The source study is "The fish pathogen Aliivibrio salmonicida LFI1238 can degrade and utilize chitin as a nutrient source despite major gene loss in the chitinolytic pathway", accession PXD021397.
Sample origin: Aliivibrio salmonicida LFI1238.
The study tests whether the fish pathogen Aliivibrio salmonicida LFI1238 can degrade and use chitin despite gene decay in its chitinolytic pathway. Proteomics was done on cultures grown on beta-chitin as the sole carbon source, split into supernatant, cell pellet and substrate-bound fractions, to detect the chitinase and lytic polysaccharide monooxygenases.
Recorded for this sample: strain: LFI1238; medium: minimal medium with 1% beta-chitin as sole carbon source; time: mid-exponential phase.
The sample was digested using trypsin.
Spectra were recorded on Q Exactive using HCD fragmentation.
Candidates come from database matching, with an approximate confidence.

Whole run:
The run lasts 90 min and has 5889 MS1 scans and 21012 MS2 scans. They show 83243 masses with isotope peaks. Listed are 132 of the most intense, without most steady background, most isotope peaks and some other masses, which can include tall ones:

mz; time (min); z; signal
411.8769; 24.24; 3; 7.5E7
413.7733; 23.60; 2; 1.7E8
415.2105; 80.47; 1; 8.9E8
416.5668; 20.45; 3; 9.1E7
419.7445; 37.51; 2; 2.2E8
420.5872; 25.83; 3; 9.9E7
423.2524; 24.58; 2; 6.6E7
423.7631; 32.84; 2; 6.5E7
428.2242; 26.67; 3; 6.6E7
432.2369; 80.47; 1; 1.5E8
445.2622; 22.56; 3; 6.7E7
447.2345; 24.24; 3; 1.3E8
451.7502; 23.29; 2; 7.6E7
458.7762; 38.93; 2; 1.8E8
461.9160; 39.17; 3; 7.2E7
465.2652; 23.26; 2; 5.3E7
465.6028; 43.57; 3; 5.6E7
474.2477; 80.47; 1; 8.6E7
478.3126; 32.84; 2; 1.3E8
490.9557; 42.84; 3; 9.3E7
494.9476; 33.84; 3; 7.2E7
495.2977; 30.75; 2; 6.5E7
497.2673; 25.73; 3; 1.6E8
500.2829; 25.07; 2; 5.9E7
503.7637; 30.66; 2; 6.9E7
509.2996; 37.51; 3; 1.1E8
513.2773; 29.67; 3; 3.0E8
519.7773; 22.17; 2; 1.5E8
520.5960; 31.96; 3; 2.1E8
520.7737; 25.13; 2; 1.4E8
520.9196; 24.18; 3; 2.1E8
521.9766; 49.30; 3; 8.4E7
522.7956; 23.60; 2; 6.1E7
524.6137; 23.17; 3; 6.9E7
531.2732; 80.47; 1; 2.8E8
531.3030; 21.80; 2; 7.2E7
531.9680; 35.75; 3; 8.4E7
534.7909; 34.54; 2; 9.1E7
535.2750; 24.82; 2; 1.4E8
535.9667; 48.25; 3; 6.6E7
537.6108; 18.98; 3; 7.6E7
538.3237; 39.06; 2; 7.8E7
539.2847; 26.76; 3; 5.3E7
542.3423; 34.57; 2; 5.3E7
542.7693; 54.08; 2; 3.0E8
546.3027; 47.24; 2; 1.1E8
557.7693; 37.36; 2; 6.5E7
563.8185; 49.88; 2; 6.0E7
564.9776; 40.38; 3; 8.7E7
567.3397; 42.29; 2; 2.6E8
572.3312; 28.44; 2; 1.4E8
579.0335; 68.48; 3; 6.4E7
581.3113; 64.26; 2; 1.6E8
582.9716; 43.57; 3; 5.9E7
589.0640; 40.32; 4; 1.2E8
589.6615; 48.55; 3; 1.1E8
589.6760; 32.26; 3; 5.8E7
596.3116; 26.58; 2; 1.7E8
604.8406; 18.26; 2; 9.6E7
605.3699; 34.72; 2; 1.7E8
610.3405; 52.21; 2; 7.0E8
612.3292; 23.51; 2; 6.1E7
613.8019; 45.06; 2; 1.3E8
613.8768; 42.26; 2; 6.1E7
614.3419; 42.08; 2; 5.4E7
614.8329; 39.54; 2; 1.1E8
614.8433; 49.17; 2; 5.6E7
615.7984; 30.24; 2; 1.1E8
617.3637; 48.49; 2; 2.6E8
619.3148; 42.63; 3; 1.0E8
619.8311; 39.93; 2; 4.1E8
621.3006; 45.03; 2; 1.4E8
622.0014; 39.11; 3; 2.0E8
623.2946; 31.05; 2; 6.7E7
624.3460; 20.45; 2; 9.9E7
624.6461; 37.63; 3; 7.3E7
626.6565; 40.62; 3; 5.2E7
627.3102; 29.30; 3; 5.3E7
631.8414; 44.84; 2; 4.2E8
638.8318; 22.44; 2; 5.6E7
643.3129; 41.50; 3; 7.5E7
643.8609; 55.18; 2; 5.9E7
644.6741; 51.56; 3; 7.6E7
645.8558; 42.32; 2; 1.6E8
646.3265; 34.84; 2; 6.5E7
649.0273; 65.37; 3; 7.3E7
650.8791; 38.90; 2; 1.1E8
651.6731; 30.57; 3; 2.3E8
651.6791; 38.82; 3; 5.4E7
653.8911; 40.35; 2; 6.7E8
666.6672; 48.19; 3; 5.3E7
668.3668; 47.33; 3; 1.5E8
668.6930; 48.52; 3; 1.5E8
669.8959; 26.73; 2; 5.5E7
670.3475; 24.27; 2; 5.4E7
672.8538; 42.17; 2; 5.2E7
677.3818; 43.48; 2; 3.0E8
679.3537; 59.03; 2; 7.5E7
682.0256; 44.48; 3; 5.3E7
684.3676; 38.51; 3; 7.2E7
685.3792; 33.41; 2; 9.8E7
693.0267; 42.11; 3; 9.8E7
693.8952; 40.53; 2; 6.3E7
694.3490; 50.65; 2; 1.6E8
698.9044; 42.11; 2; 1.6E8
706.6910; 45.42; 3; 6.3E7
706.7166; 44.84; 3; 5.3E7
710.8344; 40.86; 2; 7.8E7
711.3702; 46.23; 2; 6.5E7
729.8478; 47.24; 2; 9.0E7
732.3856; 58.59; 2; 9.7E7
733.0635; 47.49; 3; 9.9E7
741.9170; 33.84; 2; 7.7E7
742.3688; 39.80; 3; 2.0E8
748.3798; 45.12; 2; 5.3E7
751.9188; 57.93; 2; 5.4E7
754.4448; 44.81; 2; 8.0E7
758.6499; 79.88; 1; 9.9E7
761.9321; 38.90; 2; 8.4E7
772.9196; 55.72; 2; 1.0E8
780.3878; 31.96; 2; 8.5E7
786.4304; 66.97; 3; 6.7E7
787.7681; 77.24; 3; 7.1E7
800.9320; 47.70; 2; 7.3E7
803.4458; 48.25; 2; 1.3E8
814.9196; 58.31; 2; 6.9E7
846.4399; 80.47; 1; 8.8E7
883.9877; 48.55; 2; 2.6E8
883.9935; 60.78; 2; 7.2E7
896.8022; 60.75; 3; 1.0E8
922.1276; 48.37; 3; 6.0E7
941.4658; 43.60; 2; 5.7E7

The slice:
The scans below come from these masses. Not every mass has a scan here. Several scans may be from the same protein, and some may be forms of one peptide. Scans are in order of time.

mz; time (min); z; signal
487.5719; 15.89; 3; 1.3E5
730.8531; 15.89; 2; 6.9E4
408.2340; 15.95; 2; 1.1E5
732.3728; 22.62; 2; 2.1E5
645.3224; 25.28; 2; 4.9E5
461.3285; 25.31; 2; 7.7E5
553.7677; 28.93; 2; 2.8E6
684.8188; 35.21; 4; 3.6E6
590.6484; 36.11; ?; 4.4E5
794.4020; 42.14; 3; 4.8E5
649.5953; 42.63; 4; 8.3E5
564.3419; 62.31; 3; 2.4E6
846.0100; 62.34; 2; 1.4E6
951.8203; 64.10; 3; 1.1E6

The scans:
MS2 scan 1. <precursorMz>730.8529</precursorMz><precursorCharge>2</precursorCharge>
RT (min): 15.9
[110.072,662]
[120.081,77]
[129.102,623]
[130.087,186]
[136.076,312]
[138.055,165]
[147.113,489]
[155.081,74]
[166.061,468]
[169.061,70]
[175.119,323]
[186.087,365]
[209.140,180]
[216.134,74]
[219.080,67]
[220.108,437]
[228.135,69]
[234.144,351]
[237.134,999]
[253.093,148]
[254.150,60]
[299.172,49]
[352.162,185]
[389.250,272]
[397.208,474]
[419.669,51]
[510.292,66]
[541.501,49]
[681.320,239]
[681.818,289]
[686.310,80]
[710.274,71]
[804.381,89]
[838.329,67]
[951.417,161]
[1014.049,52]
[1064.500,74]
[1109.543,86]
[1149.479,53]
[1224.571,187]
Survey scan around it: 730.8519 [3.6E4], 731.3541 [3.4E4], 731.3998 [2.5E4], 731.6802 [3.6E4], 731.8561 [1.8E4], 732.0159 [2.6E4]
Annotated peaks: 237.134 (b2), 110.072 (immonium H), 129.102 (y1-H2O), 147.113 (y1), 397.208 (y3), 234.144 (y2), 136.076 (immonium Y), 681.818 (y11++ iso1), 681.320 (y11++), 1224.571 (y10), 130.087 (y1-NH3), 352.162 (b3), 209.140 (a2), 951.417 (b8), 253.093 (int HD), 1109.543 (y9), 1064.500 (b9), 216.134 (y2-H2O), 710.274 (b6), 838.329 (b7), 510.292 (y4), 419.669 (b7++)
Putative peptide: VHDENDQLIYSK (confident)
From: Hydrolase (VSAL_I2932, B6EGQ1)

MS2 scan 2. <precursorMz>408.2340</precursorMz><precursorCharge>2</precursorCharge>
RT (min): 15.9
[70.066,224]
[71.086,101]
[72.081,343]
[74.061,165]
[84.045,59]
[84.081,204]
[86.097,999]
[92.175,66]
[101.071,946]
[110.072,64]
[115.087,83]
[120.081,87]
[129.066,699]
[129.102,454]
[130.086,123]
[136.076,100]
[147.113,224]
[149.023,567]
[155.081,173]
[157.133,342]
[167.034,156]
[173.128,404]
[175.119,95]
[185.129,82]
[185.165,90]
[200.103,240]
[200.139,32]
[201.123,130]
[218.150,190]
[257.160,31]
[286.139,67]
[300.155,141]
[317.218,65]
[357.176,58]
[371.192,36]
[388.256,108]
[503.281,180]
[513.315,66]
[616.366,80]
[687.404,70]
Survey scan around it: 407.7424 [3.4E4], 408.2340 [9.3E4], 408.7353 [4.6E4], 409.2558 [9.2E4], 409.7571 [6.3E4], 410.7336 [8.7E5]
Annotated peaks: 86.097 (immonium L/I), 101.071 (a2), 129.066 (b2), 129.102 (y1-H2O), 72.081 (immonium V), 157.133 (int AL-CO), 200.103 (b3), 147.113 (y1), 84.081 (immonium K-NH3), 218.150 (y2), 503.281 (y5), 300.155 (int ALD), 201.123 (y2-NH3), 130.086 (y1-NH3), 388.256 (y4), 185.129 (int AL), 616.366 (y6), 687.404 (y7), 286.139 (int DAV), 317.218 (y3), 357.176 (int DAVA), 371.192 (int AALD), 200.139 (y2-H2O)
Putative peptide: GAALDAVAK (confident)
From: Hydrolase (VSAL_I2932, B6EGQ1)

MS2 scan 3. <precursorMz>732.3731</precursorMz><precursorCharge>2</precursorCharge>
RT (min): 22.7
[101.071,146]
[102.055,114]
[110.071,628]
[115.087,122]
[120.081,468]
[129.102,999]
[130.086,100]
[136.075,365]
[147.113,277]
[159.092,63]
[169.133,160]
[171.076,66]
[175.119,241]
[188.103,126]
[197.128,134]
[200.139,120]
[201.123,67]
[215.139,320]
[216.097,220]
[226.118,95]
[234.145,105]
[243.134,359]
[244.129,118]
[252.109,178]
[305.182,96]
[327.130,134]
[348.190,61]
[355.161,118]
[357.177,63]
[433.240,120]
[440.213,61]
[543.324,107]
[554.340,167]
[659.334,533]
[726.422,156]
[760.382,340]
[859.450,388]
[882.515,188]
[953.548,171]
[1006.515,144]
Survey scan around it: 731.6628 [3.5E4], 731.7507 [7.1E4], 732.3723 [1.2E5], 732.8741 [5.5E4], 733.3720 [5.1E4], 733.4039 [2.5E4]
Annotated peaks: 129.102 (y1-H2O), 659.334 (y6), 120.081 (immonium F), 859.450 (y8), 243.134 (b2), 760.382 (y7), 215.139 (a2), 147.113 (y1), 101.071 (immonium Q), 1006.515 (y9), 433.240 (y4), 355.161 (int PEQ), 102.055 (immonium E), 234.145 (y2), 130.086 (y1-NH3), 305.182 (y3), 357.177 (b3), 440.213 (b4-H2O), 348.190 (int TFV)
Putative peptide: IENTFVTPEQASK (confident)
From: Aspartate carbamoyltransferase regulatory chain (pyrI, B6EMC2)
Probable co-eluting peptide: HNVTKPVVSYIAGVTAPPGKR [z=3] - 175.119 (y1), 252.109 (b2), 554.340 (y5), 726.422 (y7), 882.515 (y9), 953.548 (y10)

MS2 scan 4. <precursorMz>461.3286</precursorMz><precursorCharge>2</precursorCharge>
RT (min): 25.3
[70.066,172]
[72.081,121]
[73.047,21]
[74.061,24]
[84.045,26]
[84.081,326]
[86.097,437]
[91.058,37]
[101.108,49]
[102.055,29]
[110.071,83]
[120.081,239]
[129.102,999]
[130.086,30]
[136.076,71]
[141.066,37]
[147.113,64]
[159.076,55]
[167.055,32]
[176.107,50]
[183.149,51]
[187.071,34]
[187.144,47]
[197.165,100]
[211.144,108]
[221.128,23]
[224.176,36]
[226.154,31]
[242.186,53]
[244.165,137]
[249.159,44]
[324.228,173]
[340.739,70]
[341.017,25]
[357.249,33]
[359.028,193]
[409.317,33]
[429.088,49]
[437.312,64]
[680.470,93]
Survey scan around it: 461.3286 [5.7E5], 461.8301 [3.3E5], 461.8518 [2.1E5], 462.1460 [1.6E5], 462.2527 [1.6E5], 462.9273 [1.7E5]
Annotated peaks: 129.102 (y1-H2O), 86.097 (immonium L/I), 84.081 (immonium K-NH3), 324.228 (int IPL), 70.066 (immonium P), 244.165 (y2), 680.470 (y6), 340.739 (y6++), 437.312 (int IPLI), 147.113 (y1), 242.186 (b2), 101.108 (a1), 224.176 (b2-H2O), 357.249 (y3), 226.154 (y2-H2O), 130.086 (y1-NH3)
Putative peptide: KIPLILPK (confident)
From: Aspartate carbamoyltransferase regulatory chain (pyrI, B6EMC2)

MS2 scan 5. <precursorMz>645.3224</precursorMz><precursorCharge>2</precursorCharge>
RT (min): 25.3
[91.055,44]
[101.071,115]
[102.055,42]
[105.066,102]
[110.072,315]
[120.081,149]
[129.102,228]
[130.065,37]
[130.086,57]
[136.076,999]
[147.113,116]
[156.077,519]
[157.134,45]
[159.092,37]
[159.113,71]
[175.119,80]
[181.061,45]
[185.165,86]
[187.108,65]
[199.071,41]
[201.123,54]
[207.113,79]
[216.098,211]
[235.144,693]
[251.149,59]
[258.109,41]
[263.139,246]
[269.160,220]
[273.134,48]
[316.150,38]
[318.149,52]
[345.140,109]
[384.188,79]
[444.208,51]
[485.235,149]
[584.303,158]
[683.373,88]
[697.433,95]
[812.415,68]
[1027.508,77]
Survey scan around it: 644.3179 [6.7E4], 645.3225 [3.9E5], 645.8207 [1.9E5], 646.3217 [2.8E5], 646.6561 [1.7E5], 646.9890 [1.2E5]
Annotated peaks: 136.076 (immonium Y), 235.144 (a2), 156.077 (y1), 110.072 (immonium H), 263.139 (b2), 269.160 (y2), 216.098 (int SQ), 584.303 (y5), 485.235 (y4), 101.071 (immonium Q), 345.140 (int SQE), 683.373 (y6), 384.188 (y3), 1027.508 (y9), 812.415 (y7), 251.149 (y2-H2O), 201.123 (int VT), 444.208 (int SQEV), 102.055 (immonium E), 258.109 (int QE), 316.150 (int VTD)
Putative peptide: VYSQEVVTDLH (confident)
From: Aspartate carbamoyltransferase regulatory chain (pyrI, B6EMC2)

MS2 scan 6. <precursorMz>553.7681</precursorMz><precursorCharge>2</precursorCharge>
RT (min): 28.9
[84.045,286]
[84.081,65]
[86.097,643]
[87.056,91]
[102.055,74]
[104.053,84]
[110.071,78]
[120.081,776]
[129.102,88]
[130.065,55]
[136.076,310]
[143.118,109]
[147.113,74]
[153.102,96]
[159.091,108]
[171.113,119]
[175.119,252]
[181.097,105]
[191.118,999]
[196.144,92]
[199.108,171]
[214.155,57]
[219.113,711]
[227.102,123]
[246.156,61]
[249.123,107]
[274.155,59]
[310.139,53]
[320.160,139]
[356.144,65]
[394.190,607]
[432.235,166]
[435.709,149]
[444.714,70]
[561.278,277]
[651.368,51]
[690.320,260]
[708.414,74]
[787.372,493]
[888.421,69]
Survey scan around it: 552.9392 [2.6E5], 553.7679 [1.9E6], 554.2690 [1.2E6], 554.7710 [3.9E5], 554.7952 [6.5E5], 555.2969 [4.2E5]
Annotated peaks: 191.118 (a2), 120.081 (immonium F), 219.113 (b2), 394.190 (y6++), 787.372 (y6), 84.045 (immonium E-H2O), 561.278 (y4), 690.320 (y5), 175.119 (y1), 199.108 (int TP), 432.235 (y3), 435.709 (y7-H2O++), 320.160 (b3), 227.102 (int PE), 171.113 (int TP-CO), 159.091 (immonium W), 249.123 (int FT), 181.097 (int TP-H2O), 102.055 (immonium E), 444.714 (y7++), 888.421 (y7), 356.144 (int PEE), 246.156 (y2)
Putative peptide: AFTPEEWAR (confident)
From: BolA-like protein (VSAL_I0510, B6EMB4)

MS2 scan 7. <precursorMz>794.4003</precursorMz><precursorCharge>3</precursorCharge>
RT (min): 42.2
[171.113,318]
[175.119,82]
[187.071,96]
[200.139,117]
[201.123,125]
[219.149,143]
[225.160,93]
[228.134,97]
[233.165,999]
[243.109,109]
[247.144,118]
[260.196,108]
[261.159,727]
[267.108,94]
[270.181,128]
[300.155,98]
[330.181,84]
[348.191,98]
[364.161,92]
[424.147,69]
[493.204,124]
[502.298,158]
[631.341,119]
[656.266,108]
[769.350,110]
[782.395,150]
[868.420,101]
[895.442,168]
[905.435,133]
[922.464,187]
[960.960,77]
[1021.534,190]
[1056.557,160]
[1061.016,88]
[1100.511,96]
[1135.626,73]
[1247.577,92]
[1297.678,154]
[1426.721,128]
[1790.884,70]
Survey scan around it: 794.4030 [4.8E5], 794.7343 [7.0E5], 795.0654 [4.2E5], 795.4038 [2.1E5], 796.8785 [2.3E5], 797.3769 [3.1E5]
Annotated peaks: 233.165 (a2), 261.159 (b2), 1021.534 (y8), 922.464 (y7), 895.442 (y14++), 502.298 (y4), 1297.678 (y10), 782.395 (y12++), 219.149 (int FV-CO), 905.435 (y7-NH3), 1426.721 (y11), 201.123 (int VT), 493.204 (int PEHE), 631.341 (y5), 247.144 (int FV), 200.139 (int VQ-CO), 769.350 (int PEHEYL), 243.109 (int NQ), 656.266 (int PEHEY), 260.196 (y2), 348.191 (int FVT), 228.134 (int VQ), 267.108 (int EH), 364.161 (int PEH), 1247.577 (b10), 1061.016 (y17++), 330.181 (int FVT-H2O), 960.960 (y15++)
Putative peptide: IFVTMPEHEYLVQYENQLK (confident)
From: Hydrolase (VSAL_I2932, B6EGQ1)

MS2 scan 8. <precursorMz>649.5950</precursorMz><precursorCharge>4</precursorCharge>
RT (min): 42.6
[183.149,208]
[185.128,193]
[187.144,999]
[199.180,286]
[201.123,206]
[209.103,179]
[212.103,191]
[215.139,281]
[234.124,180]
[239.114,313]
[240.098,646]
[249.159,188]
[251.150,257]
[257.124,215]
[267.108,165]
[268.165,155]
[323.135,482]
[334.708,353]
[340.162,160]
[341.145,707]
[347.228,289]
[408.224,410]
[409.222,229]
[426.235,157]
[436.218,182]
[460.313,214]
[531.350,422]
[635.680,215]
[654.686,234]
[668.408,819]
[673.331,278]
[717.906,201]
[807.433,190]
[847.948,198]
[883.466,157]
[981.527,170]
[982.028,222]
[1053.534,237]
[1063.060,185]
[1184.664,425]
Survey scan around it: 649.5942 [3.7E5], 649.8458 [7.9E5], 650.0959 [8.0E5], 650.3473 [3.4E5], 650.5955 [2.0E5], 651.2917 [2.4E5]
Annotated peaks: 187.144 (int TI-CO), 668.408 (y6), 341.145 (b3-NH3), 240.098 (b2-NH3), 1184.664 (y11), 531.350 (y5), 334.708 (y6++), 239.114 (b2-H2O), 347.228 (y3), 215.139 (int TI), 673.331 (b6-H2O), 251.150 (int HI), 654.686 (y18+++), 409.222 (int HALS), 982.028 (y18++ iso1), 257.124 (b2), 635.680 (y17+++), 460.313 (y4), 201.123 (int IS), 717.906 (y13++), 847.948 (y15++), 185.128 (int AL), 1063.060 (y19++), 209.103 (int HA), 981.527 (y18++), 267.108 (int EH), 340.162 (b3-H2O), 883.466 (b8-H2O), 268.165 (int GPL)
Putative peptide: QQTIYGPLMEHISTNTIHALSIK (confident)
From: BolA-like protein (VSAL_I0510, B6EMB4)

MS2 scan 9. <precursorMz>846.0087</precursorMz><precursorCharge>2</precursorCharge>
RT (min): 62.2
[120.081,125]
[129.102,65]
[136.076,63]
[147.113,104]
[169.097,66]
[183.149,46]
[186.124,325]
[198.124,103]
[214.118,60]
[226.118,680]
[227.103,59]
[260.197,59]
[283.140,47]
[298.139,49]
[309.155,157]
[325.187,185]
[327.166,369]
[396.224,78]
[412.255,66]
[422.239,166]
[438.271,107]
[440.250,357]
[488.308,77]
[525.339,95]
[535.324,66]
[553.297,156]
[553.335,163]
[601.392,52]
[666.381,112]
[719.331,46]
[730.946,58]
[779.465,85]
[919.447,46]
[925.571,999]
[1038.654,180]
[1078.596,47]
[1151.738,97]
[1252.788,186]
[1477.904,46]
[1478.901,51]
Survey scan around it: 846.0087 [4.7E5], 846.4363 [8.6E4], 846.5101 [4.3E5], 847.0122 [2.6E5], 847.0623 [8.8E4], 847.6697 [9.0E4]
Annotated peaks: 925.571 (y8), 327.166 (int PQT), 440.250 (int PQTL), 186.124 (a2), 1252.788 (y11), 325.187 (int VPQ), 1038.654 (y9), 553.335 (int PQTLI), 309.155 (int PQT-H2O), 553.297 (int PQVID), 666.381 (int PQVIDL), 438.271 (int IPQV), 147.113 (y1), 1151.738 (y10), 488.308 (y4), 129.102 (y1-H2O), 214.118 (b2), 260.197 (y2), 730.946 (y13-NH3++), 601.392 (y5), 1478.901 (y13 iso1), 1477.904 (y13)
Putative peptide: NVPQTLIPQVIDLLK (confident)
From: Hydrolase (VSAL_I2932, B6EGQ1)

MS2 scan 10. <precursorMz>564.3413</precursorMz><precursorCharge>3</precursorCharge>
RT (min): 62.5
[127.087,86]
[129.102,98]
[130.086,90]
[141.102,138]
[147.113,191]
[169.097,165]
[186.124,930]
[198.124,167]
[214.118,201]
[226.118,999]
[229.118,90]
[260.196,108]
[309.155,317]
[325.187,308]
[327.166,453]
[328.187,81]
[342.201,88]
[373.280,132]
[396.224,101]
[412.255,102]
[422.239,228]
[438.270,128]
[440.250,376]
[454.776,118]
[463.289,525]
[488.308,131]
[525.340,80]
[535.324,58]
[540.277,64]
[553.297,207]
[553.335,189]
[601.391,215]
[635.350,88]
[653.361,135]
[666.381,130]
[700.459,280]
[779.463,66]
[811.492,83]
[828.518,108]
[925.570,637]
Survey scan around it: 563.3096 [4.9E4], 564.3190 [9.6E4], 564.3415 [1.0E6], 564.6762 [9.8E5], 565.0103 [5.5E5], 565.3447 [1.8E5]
The same neutral mass as scan 9, at another charge and at about the same time. The peaks in common include scan 9's b2, y1, y2, y4, y5 and y8.
Annotated peaks: 226.118 (int PQ), 186.124 (a2), 925.570 (y8), 463.289 (y8++), 327.166 (int PQT), 440.250 (int PQTL), 309.155 (int PQT-H2O), 325.187 (int VPQ), 700.459 (y6), 601.391 (y5), 553.297 (int PQVID), 214.118 (b2), 147.113 (y1), 553.335 (int PQTLI), 198.124 (int PQ-CO), 653.361 (b6), 373.280 (y3), 488.308 (y4), 666.381 (int PQVIDL), 438.270 (int IPQV), 454.776 (y8-NH3++), 828.518 (y7), 260.196 (y2), 129.102 (y1-H2O), 130.086 (y1-NH3), 229.118 (int ID), 342.201 (int IDL), 635.350 (b6-H2O), 811.492 (y7-NH3), 328.187 (int VID), 540.277 (b5)
Putative peptide: NVPQTLIPQVIDLLK (confident)
From: Hydrolase (VSAL_I2932, B6EGQ1)

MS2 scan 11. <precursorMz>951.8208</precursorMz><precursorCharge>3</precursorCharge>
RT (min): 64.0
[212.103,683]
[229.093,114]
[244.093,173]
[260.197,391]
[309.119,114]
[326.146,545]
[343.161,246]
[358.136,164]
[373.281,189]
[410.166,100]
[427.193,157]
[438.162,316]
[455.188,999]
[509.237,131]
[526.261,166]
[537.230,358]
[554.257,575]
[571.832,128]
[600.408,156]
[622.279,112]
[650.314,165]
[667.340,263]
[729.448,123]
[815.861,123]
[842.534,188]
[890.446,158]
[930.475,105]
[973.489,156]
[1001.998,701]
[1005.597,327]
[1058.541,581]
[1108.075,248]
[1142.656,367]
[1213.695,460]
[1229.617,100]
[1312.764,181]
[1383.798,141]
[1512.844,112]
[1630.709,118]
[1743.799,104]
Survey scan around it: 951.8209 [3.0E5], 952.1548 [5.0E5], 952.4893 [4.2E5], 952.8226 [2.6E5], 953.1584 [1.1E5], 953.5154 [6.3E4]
Annotated peaks: 455.188 (int PNNE), 1001.998 (y18++), 212.103 (int PN), 1058.541 (y19++), 554.257 (int PNNEV), 326.146 (int PNN), 1213.695 (y10), 260.197 (y2), 1142.656 (y9), 1005.597 (y8), 667.340 (int PNNEVI), 1108.075 (y20++), 343.161 (int NEV), 373.281 (y3), 842.534 (y7), 1312.764 (y11), 244.093 (int NE), 358.136 (int NNE), 890.446 (y24+++), 973.489 (y17++), 600.408 (y5), 1383.798 (y12), 571.832 (y9++), 729.448 (y6), 229.093 (int NN), 622.279 (b6-NH3), 1512.844 (y13), 1229.617 (y22++)
Putative peptide: ALPNNEVIGSC[Carbamidomethyl]ADEAVAHYLENLLLK (confident)
From: Hydrolase (VSAL_I2932, B6EGQ1)

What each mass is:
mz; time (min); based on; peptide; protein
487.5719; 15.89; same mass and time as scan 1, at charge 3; VHDENDQLIYSK; Hydrolase (B6EGQ1)
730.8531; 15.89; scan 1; VHDENDQLIYSK; Hydrolase (B6EGQ1)
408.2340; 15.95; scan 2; GAALDAVAK; Hydrolase (B6EGQ1)
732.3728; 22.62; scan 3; IENTFVTPEQASK; pyrI
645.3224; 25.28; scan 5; VYSQEVVTDLH; pyrI
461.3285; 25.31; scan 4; KIPLILPK; pyrI
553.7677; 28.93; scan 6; AFTPEEWAR; BolA-like protein (B6EMB4)
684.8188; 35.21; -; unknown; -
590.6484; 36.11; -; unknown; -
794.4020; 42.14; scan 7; IFVTMPEHEYLVQYENQLK; Hydrolase (B6EGQ1)
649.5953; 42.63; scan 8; QQTIYGPLMEHISTNTIHALSIK; BolA-like protein (B6EMB4)
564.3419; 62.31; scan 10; NVPQTLIPQVIDLLK; Hydrolase (B6EGQ1)
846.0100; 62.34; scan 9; NVPQTLIPQVIDLLK; Hydrolase (B6EGQ1)
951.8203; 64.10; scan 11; ALPNNEVIGSC[Carbamidomethyl]ADEAVAHYLENLLLK; Hydrolase (B6EGQ1)

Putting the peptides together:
- Scans 1, 2, 7, 9, 10 and 11: 5 peptides of Hydrolase (VSAL_I2932, B6EGQ1). These scans cover residues 70-96, 146-164, 191-199 and 240-265 of its 265 residues.
- Scans 3, 4 and 5: 3 peptides of Aspartate carbamoyltransferase regulatory chain (pyrI, B6EMC2). These scans cover residues 61-73, 94-101 and 144-154 of its 154 residues.
- Scans 6 and 8: 2 peptides of BolA-like protein (VSAL_I0510, B6EMB4). These scans cover residues 46-77 of its 85 residues.